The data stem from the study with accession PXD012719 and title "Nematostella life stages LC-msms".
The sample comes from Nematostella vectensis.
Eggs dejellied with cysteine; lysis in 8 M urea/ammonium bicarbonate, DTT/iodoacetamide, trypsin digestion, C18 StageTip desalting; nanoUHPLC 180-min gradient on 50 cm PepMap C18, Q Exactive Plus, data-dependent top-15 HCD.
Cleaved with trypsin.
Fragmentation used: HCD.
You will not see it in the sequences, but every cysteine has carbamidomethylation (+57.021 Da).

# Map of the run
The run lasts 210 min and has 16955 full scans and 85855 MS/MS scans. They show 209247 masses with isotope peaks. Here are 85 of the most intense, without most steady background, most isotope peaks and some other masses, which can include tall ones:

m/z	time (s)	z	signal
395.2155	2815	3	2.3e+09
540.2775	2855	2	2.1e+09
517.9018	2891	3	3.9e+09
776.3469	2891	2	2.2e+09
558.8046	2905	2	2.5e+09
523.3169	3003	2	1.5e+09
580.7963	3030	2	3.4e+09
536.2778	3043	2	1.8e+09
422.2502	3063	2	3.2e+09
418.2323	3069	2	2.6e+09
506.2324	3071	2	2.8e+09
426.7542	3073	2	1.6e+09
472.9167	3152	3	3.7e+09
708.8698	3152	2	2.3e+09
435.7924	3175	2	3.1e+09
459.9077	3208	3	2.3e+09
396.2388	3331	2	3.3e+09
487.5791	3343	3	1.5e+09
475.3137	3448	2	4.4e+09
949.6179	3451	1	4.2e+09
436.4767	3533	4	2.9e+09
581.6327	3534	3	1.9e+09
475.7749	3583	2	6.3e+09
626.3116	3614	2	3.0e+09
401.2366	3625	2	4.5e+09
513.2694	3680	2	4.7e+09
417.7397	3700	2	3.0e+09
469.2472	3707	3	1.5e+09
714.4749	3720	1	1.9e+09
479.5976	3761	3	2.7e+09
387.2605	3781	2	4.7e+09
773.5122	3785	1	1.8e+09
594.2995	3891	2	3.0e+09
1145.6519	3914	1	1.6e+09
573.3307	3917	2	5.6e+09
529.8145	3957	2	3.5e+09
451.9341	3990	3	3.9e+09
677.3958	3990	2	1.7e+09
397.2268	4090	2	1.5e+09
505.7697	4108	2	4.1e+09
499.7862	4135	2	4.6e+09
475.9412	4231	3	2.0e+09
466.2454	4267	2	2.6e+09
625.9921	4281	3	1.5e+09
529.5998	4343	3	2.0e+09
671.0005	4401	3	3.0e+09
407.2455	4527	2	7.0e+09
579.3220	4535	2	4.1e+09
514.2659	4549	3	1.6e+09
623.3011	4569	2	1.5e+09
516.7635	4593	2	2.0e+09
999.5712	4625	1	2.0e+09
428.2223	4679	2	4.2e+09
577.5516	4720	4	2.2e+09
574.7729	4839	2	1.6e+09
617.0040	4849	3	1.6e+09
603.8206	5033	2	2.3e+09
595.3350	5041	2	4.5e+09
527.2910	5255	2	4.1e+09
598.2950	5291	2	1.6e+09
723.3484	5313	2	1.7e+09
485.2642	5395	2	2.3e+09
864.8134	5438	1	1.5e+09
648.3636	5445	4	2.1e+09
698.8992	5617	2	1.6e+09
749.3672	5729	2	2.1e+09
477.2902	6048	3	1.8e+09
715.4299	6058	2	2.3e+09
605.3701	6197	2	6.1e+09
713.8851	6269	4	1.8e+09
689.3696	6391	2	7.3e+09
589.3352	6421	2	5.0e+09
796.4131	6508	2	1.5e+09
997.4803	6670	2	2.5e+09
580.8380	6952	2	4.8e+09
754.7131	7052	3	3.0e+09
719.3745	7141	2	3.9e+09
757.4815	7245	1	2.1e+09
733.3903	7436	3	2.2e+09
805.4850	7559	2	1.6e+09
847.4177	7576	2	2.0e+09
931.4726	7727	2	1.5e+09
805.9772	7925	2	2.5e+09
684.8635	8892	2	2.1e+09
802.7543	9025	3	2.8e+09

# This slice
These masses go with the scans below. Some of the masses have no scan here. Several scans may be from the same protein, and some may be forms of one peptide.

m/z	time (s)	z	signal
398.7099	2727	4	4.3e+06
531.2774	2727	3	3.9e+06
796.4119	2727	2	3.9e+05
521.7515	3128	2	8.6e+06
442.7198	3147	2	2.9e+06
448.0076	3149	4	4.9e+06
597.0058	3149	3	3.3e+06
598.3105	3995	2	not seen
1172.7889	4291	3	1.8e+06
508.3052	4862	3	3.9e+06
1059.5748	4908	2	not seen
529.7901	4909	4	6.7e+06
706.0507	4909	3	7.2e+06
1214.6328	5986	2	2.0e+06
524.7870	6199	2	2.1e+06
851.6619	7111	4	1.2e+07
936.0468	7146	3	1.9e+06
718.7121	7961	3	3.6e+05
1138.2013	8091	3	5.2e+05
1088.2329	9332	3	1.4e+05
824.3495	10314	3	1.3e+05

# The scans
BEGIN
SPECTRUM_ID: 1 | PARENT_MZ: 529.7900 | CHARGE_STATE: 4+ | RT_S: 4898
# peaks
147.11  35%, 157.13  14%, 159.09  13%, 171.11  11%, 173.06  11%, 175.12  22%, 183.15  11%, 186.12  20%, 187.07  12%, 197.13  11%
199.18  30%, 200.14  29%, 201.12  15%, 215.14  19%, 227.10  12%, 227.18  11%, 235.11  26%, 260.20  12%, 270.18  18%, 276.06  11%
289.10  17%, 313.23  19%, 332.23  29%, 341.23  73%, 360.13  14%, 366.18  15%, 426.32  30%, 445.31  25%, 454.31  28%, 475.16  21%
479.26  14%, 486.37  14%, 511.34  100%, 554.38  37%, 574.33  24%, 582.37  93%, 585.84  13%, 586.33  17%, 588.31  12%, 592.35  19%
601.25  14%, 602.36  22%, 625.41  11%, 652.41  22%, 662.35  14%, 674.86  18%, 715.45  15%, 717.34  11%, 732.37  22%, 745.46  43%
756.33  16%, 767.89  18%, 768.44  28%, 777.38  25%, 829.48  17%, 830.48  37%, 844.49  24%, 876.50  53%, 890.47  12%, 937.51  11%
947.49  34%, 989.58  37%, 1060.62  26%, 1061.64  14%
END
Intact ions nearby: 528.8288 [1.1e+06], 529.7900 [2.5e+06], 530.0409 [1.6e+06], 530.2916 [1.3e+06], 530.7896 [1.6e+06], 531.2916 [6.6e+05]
First choice: RLAIGAADCQALMSNVIGKK
Estimated probability: 99%
Protein: Alpha-mannosidase (NEMVEDRAFT_v1g244860, A7SFA1)
Peak annotations: y1 = 147.11 | int(GK) = 186.12 | int(AD) = 187.07 | int(VIG) = 270.18 | int(DC) = 276.06 | int(CQ) = 289.10 | a3 = 313.23 | y3 = 332.23 | b3 = 341.23 | int(CQA) = 360.13 | a4 = 426.32 | y4 = 445.31 | b4 = 454.31 | int(ADCQ) = 475.16 | b5 = 511.34 | a6 = 554.38 | b6 = 582.37 | y11-H2O²⁺ = 585.84 | y11-NH3²⁺ = 586.33 | y12²⁺ = 674.86 | y13²⁺ = 732.37 | y7 = 745.46 | y14²⁺ = 767.89 | b8 = 768.44 | y8 = 876.50 | y9 = 989.58 | y10 = 1060.62
Another precursor seems to contribute: LGLDAEMIAK, charge 2, m/z 530.79; its peaks: b2 = 171.11 | y6 = 662.35 | y7 = 777.38 | y8 = 890.47 | y9 = 947.49

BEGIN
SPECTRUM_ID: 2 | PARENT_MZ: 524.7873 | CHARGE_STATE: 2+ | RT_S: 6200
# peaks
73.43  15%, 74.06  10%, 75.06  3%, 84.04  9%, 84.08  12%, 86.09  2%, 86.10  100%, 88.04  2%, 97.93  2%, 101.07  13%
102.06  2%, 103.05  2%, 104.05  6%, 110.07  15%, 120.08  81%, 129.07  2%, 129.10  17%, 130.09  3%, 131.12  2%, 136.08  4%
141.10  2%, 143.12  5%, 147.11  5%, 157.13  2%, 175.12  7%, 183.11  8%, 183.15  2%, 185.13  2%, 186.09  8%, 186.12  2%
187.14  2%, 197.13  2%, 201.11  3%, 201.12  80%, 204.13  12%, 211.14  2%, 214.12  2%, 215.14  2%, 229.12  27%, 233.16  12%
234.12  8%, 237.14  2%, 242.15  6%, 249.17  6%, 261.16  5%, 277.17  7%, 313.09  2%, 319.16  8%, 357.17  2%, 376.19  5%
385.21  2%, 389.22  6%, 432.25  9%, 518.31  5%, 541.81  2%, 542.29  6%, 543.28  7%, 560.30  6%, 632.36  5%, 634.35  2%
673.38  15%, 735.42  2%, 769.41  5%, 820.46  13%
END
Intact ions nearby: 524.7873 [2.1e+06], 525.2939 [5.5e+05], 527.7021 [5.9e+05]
First choice: DLFLQLDGK
Estimated probability: 99%
Protein: EGF-like domain-containing protein (NEMVEDRAFT_v1g96560, A7RXB8)
Peak annotations: immonium Q-NH3 = 84.04 | immonium K-NH3 = 84.08 | immonium L/I = 86.10 | a1 = 88.04 | immonium Q = 101.07 | immonium F = 120.08 | y1-H2O = 129.10 | y1-NH3 = 130.09 | y1 = 147.11 | y2-H2O = 186.12 | a2 = 201.12 | y2 = 204.13 | b2 = 229.12 | int(LF-CO) = 233.16 | int(LQ) = 242.15 | int(LF) = 261.16 | y3 = 319.16 | int(QLD) = 357.17 | b3 = 376.19 | int(FLQ) = 389.22 | y4 = 432.25 | y5-H2O = 542.29 | y5-NH3 = 543.28 | y5 = 560.30 | y6 = 673.38 | y7 = 820.46

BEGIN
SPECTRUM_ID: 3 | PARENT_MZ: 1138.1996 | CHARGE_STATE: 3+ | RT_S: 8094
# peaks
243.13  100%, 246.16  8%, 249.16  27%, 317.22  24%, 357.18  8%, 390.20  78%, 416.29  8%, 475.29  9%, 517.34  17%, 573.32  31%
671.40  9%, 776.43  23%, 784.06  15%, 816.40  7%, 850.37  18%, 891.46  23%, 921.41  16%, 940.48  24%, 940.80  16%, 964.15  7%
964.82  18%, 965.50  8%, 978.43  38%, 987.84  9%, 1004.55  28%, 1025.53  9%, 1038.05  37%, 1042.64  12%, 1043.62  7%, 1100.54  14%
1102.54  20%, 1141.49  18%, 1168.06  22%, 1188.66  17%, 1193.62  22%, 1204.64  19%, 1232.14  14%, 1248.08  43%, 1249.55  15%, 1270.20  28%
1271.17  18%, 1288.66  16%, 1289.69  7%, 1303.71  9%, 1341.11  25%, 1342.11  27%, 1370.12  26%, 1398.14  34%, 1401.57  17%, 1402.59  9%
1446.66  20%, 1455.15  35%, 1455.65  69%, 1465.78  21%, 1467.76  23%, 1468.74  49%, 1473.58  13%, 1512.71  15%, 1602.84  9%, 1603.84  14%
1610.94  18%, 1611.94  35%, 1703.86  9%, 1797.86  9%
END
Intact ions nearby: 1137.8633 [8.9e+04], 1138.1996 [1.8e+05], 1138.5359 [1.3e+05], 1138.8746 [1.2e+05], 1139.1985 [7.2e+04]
First choice: LEFINGGWCMNDEAATHYNAIIDQMTVGLK at M+1
Estimated probability: 75%
Not ruled out: LEFIN(deam)GGWCMNDEAATHYNAIIDQMTVGLK (prob. 20%)
The extra dalton could be deamidation or an isotope peak.
Protein: Alpha-mannosidase (NEMVEDRAFT_v1g244860, A7SFA1)
Peak annotations under the best match: b2 = 243.13 | y3 = 317.22 | int(IDQ) = 357.18 | b3 = 390.20 | y4 = 416.29 | y5 = 517.34 | y7 = 776.43 | y8 = 891.46 | y9 = 1004.55 | y20²⁺ = 1102.54 | y21²⁺ = 1168.06 | y11 = 1188.66 | y22²⁺ = 1248.08 | y23²⁺ = 1341.11 | y25²⁺ = 1398.14 | y26-NH3²⁺ = 1446.66 | y26²⁺ = 1455.15 | y26²⁺ 13C = 1455.65 | y13 = 1465.78 | y14 = 1602.84 | y14 13C = 1603.84 | y15 = 1703.86

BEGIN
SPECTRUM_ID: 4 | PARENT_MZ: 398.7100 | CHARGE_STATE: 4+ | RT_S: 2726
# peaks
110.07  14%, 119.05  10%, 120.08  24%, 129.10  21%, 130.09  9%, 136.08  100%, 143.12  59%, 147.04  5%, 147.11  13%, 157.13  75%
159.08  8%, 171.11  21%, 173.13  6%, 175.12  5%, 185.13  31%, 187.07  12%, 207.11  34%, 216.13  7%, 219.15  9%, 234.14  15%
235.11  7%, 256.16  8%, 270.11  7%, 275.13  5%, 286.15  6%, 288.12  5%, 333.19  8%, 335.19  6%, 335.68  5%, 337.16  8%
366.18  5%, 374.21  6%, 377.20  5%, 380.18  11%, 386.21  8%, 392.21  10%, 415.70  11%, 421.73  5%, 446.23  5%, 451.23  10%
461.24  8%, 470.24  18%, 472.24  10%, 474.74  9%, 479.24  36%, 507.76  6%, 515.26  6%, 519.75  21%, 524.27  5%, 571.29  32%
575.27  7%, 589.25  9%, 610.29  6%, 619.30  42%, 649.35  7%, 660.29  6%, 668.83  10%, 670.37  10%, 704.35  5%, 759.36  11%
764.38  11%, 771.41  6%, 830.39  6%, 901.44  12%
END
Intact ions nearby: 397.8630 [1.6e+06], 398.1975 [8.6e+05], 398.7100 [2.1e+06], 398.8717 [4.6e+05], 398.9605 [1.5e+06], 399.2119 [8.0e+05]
First choice: ALAVAQHHDAVSGTSK
Estimated probability: 99%
Protein: Alpha-mannosidase (NEMVEDRAFT_v1g244860, A7SFA1)
Peak annotations: immonium H = 110.07 | y1-H2O = 129.10 | y1-NH3 = 130.09 | int(AV-CO) = 143.12 | y1 = 147.11 | a2 = 157.13 | int(GT) = 159.08 | int(AV) = 171.11 | b2 = 185.13 | int(DA) = 187.07 | y2-H2O = 216.13 | y2 = 234.14 | b3 = 256.16 | int(HH) = 275.13 | y3 = 335.19 | int(AQH) = 337.16 | y4-H2O = 374.21 | y4 = 392.21 | y13³⁺ = 446.23 | y9²⁺ = 451.23 | y5-H2O = 461.24 | b9²⁺ = 472.24 | y5 = 479.24 | b10²⁺ = 507.76 | y10²⁺ = 519.75 | y11-NH3²⁺ = 575.27 | y12-H2O²⁺ = 610.29 | y12²⁺ = 619.30 | y7 = 649.35 | y13²⁺ = 668.83 | y14²⁺ = 704.35 | y8 = 764.38 | y9 = 901.44

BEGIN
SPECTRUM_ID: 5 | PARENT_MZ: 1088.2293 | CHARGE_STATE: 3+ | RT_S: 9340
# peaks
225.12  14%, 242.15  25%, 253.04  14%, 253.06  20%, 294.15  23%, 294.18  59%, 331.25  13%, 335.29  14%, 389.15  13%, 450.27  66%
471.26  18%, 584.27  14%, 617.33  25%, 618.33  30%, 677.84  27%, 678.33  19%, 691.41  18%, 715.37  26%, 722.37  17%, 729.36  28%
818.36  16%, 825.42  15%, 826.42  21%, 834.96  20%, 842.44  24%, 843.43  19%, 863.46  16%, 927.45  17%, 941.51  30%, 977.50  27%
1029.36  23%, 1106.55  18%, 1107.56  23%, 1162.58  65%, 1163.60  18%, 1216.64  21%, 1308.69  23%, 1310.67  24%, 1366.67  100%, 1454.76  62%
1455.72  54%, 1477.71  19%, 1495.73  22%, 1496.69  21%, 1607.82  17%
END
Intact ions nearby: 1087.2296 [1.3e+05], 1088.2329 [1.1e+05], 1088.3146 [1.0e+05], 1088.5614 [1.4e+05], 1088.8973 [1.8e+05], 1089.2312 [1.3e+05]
First choice: IQSSGLEPNLTTMALVIQGFGQNGDIQGVFK
Estimated probability: 90%
Protein: Pentacotripeptide-repeat region of PRORP domain-containing protein (NEMVEDRAFT_v1g80977, A7RGN6)
Peak annotations: b2-NH3 = 225.12 | b2 = 242.15 | y2 = 294.18 | y4 = 450.27 | y6 = 691.41 | b7 = 715.37 | y8 = 863.46 | y9 = 977.50 | y11 = 1162.58 | y13 = 1366.67 | y14-NH3 = 1477.71 | y15 = 1607.82

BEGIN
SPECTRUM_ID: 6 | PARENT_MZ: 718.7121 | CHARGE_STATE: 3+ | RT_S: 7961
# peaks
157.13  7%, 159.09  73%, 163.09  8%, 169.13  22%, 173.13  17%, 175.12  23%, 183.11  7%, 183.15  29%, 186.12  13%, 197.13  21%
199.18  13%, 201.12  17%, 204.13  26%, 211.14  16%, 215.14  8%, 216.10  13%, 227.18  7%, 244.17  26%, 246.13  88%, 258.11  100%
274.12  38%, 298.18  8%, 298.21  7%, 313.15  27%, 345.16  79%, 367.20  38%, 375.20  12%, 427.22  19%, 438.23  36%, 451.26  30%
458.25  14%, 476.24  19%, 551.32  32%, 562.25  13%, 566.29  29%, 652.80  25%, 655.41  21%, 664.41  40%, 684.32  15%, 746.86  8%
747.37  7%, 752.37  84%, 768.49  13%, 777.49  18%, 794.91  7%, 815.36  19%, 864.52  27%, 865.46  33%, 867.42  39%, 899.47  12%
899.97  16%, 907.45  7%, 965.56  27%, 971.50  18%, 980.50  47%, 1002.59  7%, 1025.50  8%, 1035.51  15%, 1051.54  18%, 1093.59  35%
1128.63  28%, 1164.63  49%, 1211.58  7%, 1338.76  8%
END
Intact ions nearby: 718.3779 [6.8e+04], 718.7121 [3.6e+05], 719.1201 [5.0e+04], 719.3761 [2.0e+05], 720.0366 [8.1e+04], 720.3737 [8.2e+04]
First choice: AADMPVTEPIYTSLILAYGK at M+1
Estimated probability: 99%
Protein: Pentacotripeptide-repeat region of PRORP domain-containing protein (NEMVEDRAFT_v1g80977, A7RGN6)
Peak annotations: y2-H2O = 186.12 | y2 = 204.13 | b3 = 258.11 | int(PVT) = 298.18 | int(ILA) = 298.21 | y3 = 367.20 | int(PVTE) = 427.22 | y4 = 438.23 | y5 = 551.32 | y6 = 664.41 | y7 = 777.49 | b8 = 815.36 | y8 = 864.52 | y9 = 965.56 | b10 = 1025.50 | y10 = 1128.63 | y12 = 1338.76

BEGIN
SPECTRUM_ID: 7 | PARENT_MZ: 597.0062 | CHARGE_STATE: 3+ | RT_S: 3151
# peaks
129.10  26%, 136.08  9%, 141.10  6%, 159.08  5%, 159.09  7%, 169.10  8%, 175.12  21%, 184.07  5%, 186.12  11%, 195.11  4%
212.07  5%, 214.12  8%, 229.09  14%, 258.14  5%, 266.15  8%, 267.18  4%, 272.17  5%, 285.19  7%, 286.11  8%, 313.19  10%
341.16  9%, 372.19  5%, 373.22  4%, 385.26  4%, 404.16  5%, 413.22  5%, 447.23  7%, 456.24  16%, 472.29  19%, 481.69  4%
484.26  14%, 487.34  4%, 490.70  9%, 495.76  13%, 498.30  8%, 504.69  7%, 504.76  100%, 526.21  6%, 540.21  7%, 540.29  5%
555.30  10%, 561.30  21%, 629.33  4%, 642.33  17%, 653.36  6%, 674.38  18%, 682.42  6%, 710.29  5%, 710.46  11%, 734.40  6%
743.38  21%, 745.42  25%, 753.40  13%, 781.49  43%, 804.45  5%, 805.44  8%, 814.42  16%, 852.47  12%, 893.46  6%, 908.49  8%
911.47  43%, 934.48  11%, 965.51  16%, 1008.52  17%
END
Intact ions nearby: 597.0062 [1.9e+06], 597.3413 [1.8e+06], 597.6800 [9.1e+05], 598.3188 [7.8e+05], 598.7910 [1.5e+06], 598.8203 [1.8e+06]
First choice: GKVNVVLAPPATSAATHR
Estimated probability: 99%
Protein: Alpha-mannosidase (NEMVEDRAFT_v1g244860, A7SFA1)
Peak annotations: int(SA) = 159.08 | b2-NH3 = 169.10 | y1 = 175.12 | b2 = 186.12 | int(PP) = 195.11 | int(VN) = 214.12 | int(APP) = 266.15 | b3-H2O = 267.18 | b3 = 285.19 | int(VNV) = 313.19 | y7²⁺ = 372.19 | y3 = 413.22 | y9-H2O²⁺ = 447.23 | y9²⁺ = 456.24 | y4 = 484.26 | y10-H2O²⁺ = 495.76 | b5 = 498.30 | y10²⁺ = 504.76 | y11²⁺ = 540.29 | y5 = 555.30 | y6 = 642.33 | b7 = 710.46 | y7 = 743.38 | b8 = 781.49 | y8 = 814.42 | y9-H2O = 893.46 | y9 = 911.47 | y10 = 1008.52

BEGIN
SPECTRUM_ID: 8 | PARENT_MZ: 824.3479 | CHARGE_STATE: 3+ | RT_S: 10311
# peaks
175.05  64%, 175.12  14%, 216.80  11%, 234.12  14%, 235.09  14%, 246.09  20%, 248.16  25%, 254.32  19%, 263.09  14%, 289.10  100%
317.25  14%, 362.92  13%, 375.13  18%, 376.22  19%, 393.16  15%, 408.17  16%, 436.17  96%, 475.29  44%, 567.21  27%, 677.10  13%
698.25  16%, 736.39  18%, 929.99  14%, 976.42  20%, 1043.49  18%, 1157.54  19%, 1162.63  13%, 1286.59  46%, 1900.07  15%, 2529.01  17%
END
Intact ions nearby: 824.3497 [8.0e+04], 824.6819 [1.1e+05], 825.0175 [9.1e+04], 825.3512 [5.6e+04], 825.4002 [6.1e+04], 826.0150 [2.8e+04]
First choice: unidentified

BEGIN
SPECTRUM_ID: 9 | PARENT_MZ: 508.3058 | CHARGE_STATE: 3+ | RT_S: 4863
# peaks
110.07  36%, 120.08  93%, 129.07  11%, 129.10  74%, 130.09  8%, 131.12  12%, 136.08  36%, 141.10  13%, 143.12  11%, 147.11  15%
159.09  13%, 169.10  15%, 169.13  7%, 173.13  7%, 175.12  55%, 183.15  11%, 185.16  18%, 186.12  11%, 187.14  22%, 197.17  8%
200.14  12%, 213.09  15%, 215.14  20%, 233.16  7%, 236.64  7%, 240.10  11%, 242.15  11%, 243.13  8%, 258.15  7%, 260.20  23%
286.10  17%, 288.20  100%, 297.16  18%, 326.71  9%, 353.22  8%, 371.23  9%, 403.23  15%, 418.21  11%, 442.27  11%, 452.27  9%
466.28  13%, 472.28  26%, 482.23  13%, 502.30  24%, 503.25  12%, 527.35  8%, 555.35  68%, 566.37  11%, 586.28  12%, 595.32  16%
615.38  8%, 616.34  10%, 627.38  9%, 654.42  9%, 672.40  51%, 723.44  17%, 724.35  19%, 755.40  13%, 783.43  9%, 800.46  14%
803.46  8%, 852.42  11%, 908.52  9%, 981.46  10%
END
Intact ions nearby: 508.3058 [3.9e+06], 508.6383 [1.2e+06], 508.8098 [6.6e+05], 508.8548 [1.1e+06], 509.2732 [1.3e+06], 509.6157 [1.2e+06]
First choice: KEIAIPAQGIVDIR
Estimated probability: 99%
Protein: Transcriptional activator protein Pur-alpha (NEMVEDRAFT_v1g52380, A7S9M7)
Peak annotations: y1 = 175.12 | b2 = 258.15 | y2 = 288.20 | int(PAQ) = 297.16 | b6²⁺ = 326.71 | b3-H2O = 353.22 | b3 = 371.23 | y3 = 403.23 | b4 = 442.27 | y4 = 502.30 | a5 = 527.35 | b5 = 555.35 | y5 = 615.38 | y6 = 672.40 | b7 = 723.44 | y7-NH3 = 783.43 | y7 = 800.46 | b9 = 908.52

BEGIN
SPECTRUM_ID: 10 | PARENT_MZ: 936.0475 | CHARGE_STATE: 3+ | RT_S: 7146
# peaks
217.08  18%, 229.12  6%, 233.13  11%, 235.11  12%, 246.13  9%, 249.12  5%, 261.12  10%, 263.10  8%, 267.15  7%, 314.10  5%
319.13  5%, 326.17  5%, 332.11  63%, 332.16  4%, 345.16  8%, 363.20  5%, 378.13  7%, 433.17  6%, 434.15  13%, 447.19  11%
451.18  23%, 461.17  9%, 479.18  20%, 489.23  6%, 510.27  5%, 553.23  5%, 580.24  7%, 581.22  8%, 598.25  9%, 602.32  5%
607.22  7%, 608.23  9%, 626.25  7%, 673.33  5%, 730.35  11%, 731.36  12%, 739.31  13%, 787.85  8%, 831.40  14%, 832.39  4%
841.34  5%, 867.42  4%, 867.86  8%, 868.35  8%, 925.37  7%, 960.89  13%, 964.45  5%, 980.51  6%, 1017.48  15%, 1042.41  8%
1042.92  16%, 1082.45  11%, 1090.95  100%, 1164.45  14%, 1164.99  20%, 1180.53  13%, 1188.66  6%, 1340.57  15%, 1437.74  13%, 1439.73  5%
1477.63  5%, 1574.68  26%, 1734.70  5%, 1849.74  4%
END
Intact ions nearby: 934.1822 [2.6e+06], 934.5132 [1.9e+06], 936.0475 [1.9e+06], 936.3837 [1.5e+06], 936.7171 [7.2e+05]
First choice: TDDFFPYADCPHCYWTGYFTSR
Estimated probability: 99%
Protein: Alpha-mannosidase (NEMVEDRAFT_v1g244860, A7SFA1)
Peak annotations: b2 = 217.08 | int(PY-CO) = 233.13 | int(YA) = 235.11 | int(FT) = 249.12 | int(PY) = 261.12 | int(DF) = 263.10 | b3-H2O = 314.10 | b3 = 332.11 | int(PYA) = 332.16 | y3 = 363.20 | int(DDF) = 378.13 | int(PYAD) = 447.19 | a4 = 451.18 | b4-H2O = 461.17 | b4 = 479.18 | y4 = 510.27 | a5 = 598.25 | int(PYADC) = 607.22 | b5-H2O = 608.23 | b5 = 626.25 | y5 = 673.33 | y6 = 730.35 | y11²⁺ = 739.31 | y12²⁺ = 787.85 | y7 = 831.40 | y13²⁺ = 867.86 | b7-H2O = 868.35 | y14²⁺ = 925.37 | y15²⁺ = 960.89 | y8 = 1017.48 | y16²⁺ = 1042.41 | y17-NH3²⁺ = 1082.45 | y17²⁺ = 1090.95 | y9 = 1180.53 | y10 = 1340.57 | y11 = 1477.63 | y12 = 1574.68 | y13 = 1734.70 | y14 = 1849.74

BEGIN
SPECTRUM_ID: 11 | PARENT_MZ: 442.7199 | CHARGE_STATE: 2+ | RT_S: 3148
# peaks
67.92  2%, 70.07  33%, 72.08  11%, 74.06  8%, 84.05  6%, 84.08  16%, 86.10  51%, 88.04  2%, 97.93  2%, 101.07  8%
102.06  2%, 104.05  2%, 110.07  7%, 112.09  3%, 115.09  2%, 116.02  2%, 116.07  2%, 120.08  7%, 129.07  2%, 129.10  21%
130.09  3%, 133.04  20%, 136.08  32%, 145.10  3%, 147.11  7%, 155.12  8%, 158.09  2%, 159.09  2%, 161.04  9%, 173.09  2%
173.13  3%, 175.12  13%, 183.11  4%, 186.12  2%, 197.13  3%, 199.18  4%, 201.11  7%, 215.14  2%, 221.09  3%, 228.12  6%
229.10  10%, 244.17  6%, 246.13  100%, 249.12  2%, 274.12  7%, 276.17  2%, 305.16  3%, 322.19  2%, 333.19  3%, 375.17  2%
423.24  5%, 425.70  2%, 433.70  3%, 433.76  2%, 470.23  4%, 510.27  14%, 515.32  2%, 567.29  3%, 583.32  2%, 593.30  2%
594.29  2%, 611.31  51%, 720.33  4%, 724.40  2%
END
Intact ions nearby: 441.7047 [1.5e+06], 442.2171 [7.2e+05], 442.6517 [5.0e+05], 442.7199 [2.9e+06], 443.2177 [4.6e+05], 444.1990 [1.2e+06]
First choice: CITSTFR
Estimated probability: 99%
Protein: EGF-like domain-containing protein (NEMVEDRAFT_v1g96560, A7RXB8)
Peak annotations: immonium T = 74.06 | immonium L/I = 86.10 | immonium R-NH3 = 112.09 | immonium F = 120.08 | a1 = 133.04 | y1-NH3 = 158.09 | y1 = 175.12 | int(IT-H2O) = 197.13 | int(IT) = 215.14 | a2 = 246.13 | int(TF) = 249.12 | b2 = 274.12 | y2-NH3 = 305.16 | y2 = 322.19 | b3 = 375.17 | y3 = 423.24 | y4 = 510.27 | y5-H2O = 593.30 | y5-NH3 = 594.29 | y5 = 611.31 | y6 = 724.40

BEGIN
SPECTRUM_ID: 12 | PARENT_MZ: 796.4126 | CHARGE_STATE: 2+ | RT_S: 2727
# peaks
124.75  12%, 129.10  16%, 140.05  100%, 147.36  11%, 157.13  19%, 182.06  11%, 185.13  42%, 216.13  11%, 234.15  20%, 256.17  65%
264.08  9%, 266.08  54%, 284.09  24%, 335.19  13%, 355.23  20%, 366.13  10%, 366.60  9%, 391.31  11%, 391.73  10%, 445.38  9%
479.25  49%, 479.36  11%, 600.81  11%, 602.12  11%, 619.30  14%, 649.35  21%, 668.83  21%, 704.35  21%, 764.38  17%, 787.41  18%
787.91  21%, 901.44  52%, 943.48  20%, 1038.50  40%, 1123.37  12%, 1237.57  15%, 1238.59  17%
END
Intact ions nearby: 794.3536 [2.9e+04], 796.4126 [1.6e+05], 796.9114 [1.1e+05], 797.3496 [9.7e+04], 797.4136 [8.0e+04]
Same neutral mass as scan 4, in a different charge state and at about the same time. The peaks in common include scan 4's y3, y5, y7, y8, y9, y12²⁺, y13²⁺ and y14²⁺.
First choice: ALAVAQHHDAVSGTSK
Estimated probability: 99%
Protein: Alpha-mannosidase (NEMVEDRAFT_v1g244860, A7SFA1)
Peak annotations: y1-H2O = 129.10 | a2 = 157.13 | b2 = 185.13 | y2-H2O = 216.13 | y2 = 234.15 | b3 = 256.17 | y3 = 335.19 | b4 = 355.23 | y5 = 479.25 | b12²⁺ = 600.81 | y12²⁺ = 619.30 | y7 = 649.35 | y13²⁺ = 668.83 | y14²⁺ = 704.35 | y8 = 764.38 | precursor-H2O²⁺ = 787.41 | precursor-NH3²⁺ = 787.91 | y9 = 901.44 | b9 = 943.48 | y10 = 1038.50 | y12 = 1237.57

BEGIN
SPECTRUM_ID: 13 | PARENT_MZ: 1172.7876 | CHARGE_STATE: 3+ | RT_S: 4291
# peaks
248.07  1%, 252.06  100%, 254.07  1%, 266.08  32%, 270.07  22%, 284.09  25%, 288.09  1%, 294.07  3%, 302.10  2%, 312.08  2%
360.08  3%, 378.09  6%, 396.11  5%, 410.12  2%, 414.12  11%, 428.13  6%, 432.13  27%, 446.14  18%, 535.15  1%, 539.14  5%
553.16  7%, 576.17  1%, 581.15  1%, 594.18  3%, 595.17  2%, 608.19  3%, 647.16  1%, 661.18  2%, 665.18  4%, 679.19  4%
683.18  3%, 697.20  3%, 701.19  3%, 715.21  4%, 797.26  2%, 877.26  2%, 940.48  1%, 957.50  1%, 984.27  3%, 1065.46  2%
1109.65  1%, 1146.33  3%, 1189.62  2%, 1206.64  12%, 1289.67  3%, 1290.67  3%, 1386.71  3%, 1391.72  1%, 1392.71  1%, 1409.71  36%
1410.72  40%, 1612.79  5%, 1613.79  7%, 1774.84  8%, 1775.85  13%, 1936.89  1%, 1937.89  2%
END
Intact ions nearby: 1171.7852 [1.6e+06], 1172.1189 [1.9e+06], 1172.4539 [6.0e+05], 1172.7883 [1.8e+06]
First choice: not identified

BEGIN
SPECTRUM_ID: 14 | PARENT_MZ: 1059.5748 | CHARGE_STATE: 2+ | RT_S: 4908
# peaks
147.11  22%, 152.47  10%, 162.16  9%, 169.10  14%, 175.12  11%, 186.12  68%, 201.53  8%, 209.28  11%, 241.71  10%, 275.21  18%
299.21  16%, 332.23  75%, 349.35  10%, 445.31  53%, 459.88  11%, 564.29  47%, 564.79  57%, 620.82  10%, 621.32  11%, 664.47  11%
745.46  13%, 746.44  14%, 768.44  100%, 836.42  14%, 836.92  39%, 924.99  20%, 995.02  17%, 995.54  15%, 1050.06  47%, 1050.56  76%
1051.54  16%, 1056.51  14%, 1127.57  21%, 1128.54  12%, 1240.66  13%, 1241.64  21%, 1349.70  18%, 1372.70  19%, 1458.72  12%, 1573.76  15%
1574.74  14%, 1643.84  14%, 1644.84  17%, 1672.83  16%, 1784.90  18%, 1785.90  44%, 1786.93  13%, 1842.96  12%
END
First choice: RLAIGAADCQALMSNVIGKK at M+2
Estimated probability: 85%
Not ruled out: RLAIGAADCQALMSN(deam)VIGKK at M+1 (prob. 15%)
The extra dalton could be deamidation or an isotope peak.
Protein: Alpha-mannosidase (NEMVEDRAFT_v1g244860, A7SFA1)
Peak annotations under the best match: y1 = 147.11 | int(GK) = 186.12 | y2 = 275.21 | int(IGK) = 299.21 | y3 = 332.23 | y4 = 445.31 | b11²⁺ = 564.29 | b11²⁺ 13C = 564.79 | b12²⁺ = 620.82 | b12²⁺ 13C = 621.32 | y7 = 745.46 | b8 = 768.44 | b16²⁺ = 836.42 | b16²⁺ 13C = 836.92 | precursor-NH3²⁺ = 1050.06 | precursor-NH3²⁺ 13C = 1050.56 | b10 = 1056.51 | b11 = 1127.57 | b12 = 1240.66 | b14 = 1458.72 | b17 = 1784.90 | b17 13C = 1785.90

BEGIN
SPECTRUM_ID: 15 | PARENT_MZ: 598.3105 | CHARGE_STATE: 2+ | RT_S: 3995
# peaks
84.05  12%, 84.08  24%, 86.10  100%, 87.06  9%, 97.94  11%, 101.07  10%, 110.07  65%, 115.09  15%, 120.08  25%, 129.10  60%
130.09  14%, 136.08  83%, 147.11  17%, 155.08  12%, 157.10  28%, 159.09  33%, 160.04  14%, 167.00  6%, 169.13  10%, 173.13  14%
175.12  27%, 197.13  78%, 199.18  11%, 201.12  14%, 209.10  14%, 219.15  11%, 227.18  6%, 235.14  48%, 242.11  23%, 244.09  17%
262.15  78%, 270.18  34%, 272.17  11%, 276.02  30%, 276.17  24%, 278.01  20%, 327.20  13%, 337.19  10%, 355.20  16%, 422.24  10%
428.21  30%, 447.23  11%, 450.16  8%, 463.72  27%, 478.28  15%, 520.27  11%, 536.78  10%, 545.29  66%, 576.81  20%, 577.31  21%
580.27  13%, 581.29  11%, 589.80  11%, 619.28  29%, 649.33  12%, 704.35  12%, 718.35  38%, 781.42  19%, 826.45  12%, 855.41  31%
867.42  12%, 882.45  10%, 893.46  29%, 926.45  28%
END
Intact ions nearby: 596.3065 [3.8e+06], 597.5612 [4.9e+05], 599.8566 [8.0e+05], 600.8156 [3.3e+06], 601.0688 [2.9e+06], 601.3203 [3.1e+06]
First choice: (carb)-LIAHVNQDSR
Estimated probability: 85%
Not ruled out: other (prob. 15%)
Protein: Alpha-mannosidase (NEMVEDRAFT_v1g244860, A7SFA1)
Peak annotations: immonium Q-NH3 = 84.05 | immonium L/I = 86.10 | immonium N = 87.06 | immonium Q = 101.07 | immonium H = 110.07 | a1 = 129.10 | b1 = 157.10 | y1 = 175.12 | int(AH) = 209.10 | int(QD) = 244.09 | y2 = 262.15 | b2 = 270.18 | b6-H2O²⁺ = 337.19 | y7²⁺ = 428.21 | y8²⁺ = 463.72 | b4 = 478.28 | y9²⁺ = 520.27 | precursor-NH3²⁺ = 589.80 | y5 = 619.28 | y6 = 718.35 | y7 = 855.41 | y8 = 926.45

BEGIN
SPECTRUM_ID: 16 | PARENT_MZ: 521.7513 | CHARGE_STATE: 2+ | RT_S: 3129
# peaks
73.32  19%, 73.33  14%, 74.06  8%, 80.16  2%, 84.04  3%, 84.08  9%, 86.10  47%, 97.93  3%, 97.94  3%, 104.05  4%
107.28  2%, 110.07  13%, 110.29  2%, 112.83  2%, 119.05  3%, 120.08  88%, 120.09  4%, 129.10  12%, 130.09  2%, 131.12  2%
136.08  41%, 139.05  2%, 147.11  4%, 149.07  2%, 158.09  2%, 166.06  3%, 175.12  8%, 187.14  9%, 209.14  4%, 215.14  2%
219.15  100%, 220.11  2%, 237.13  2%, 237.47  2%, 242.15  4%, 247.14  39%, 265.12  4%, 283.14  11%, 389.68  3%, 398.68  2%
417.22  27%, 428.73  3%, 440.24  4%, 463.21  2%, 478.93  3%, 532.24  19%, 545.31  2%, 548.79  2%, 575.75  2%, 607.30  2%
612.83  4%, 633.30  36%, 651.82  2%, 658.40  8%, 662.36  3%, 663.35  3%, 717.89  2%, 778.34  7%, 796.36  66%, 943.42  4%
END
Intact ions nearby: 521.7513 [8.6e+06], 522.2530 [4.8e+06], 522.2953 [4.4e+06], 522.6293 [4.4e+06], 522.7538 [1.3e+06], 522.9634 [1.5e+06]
First choice: VFYTDANGR
Estimated probability: 99%
Protein: Alpha-mannosidase (NEMVEDRAFT_v1g244860, A7SFA1)
Peak annotations: immonium T = 74.06 | immonium F = 120.08 | immonium Y = 136.08 | y1-NH3 = 158.09 | y1 = 175.12 | a2 = 219.15 | b2 = 247.14 | int(YT) = 265.12 | y7-H2O²⁺ = 389.68 | y7²⁺ = 398.68 | y4 = 417.22 | y8-H2O²⁺ = 463.21 | y5 = 532.24 | y6 = 633.30 | y7-H2O = 778.34 | y7 = 796.36 | y8 = 943.42

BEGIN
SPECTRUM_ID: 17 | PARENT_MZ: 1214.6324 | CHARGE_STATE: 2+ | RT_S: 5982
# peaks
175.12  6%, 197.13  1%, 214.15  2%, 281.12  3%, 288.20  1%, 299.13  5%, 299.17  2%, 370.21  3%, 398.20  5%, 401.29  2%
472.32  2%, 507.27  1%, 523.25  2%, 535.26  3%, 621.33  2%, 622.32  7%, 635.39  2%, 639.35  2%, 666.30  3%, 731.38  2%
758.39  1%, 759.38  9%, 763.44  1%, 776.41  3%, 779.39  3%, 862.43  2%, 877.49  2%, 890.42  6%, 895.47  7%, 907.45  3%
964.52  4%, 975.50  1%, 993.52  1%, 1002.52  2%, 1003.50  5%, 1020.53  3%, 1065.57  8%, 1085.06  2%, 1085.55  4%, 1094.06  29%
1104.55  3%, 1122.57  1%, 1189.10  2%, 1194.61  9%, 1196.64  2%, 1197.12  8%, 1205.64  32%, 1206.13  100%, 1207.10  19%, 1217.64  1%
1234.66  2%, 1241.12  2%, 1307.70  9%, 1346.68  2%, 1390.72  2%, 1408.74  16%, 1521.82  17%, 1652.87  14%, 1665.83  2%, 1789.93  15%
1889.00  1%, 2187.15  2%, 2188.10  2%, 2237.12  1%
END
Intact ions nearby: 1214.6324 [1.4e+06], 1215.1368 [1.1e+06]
First choice: QLPSNVHMLTLETSNQYALIR
Estimated probability: 99%
Protein: Alpha-mannosidase (NEMVEDRAFT_v1g244860, A7SFA1)
Peak annotations: y1 = 175.12 | a2 = 214.15 | int(PSN-H2O) = 281.12 | y2 = 288.20 | int(PSN) = 299.13 | int(PSNV) = 398.20 | y3 = 401.29 | y4 = 472.32 | b5-NH3 = 523.25 | int(PSNVH) = 535.26 | b6-H2O = 621.33 | b6-NH3 = 622.32 | y5 = 635.39 | b6 = 639.35 | int(PSNVHM) = 666.30 | b7-H2O = 758.39 | b7-NH3 = 759.38 | y6 = 763.44 | b7 = 776.41 | y7 = 877.49 | b8-NH3 = 890.42 | y15²⁺ = 895.47 | b8 = 907.45 | y8 = 964.52 | b9-H2O = 1002.52 | b9-NH3 = 1003.50 | b9 = 1020.53 | y9 = 1065.57 | y19-H2O²⁺ = 1085.06 | y19-NH3²⁺ = 1085.55 | y19²⁺ = 1094.06 | b10-NH3 = 1104.55 | y10 = 1194.61 | precursor-NH3²⁺ = 1206.13 | b11-NH3 = 1217.64 | b11 = 1234.66 | y11 = 1307.70 | b12-NH3 = 1346.68 | y12 = 1408.74 | y13 = 1521.82 | y14 = 1652.87 | b15 = 1665.83 | y15 = 1789.93 | y16 = 1889.00 | b20-NH3 = 2237.12

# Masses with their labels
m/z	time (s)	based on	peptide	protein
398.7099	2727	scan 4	ALAVAQHHDAVSGTSK	Alpha-mannosidase (A7SFA1)
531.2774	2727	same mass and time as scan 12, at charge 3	ALAVAQHHDAVSGTSK	Alpha-mannosidase (A7SFA1)
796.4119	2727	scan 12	ALAVAQHHDAVSGTSK	Alpha-mannosidase (A7SFA1)
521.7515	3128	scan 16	VFYTDANGR	Alpha-mannosidase (A7SFA1)
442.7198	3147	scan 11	CITSTFR	EGF-like domain-containing protein (A7RXB8)
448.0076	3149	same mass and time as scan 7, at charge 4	GKVNVVLAPPATSAATHR	Alpha-mannosidase (A7SFA1)
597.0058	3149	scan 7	GKVNVVLAPPATSAATHR	Alpha-mannosidase (A7SFA1)
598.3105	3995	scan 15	(carb)-LIAHVNQDSR	Alpha-mannosidase (A7SFA1)
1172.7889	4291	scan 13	unlabelled	-
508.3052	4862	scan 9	KEIAIPAQGIVDIR	Transcriptional activator protein Pur-alpha (A7S9M7)
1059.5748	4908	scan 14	RLAIGAADCQALMSNVIGKK at M+2	Alpha-mannosidase (A7SFA1)
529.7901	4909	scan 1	RLAIGAADCQALMSNVIGKK	Alpha-mannosidase (A7SFA1)
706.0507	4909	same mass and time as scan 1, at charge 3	RLAIGAADCQALMSNVIGKK	Alpha-mannosidase (A7SFA1)
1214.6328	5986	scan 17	QLPSNVHMLTLETSNQYALIR	Alpha-mannosidase (A7SFA1)
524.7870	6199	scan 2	DLFLQLDGK	EGF-like domain-containing protein (A7RXB8)
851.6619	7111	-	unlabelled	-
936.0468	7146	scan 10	TDDFFPYADCPHCYWTGYFTSR	Alpha-mannosidase (A7SFA1)
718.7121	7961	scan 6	AADMPVTEPIYTSLILAYGK at M+1	Pentacotripeptide-repeat region of PRORP domain-containing protein (A7RGN6)
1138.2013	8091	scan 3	LEFINGGWCMNDEAATHYNAIIDQMTVGLK at M+1 (uncertain)	Alpha-mannosidase (A7SFA1)
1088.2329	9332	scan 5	IQSSGLEPNLTTMALVIQGFGQNGDIQGVFK	Pentacotripeptide-repeat region of PRORP domain-containing protein (A7RGN6)
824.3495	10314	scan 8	unlabelled	-

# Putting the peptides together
- Scans 1, 3, 4, 7, 10, 12, 14, 15, 16 and 17: 8 peptides of Alpha-mannosidase (NEMVEDRAFT_v1g244860, A7SFA1). These scans cover residues 125-154, 313-322, 348-369, 409-424, 434-453, 718-726, 819-836 and 874-894 of its 1018 residues.
- Scans 2 and 11: 2 peptides of EGF-like domain-containing protein (NEMVEDRAFT_v1g96560, A7RXB8). These scans cover residues 51-57 and 664-672 of its 678 residues.
- Scans 5 and 6: 2 peptides of Pentacotripeptide-repeat region of PRORP domain-containing protein (NEMVEDRAFT_v1g80977, A7RGN6). These scans cover residues 86-116 and 123-142 of its 186 residues.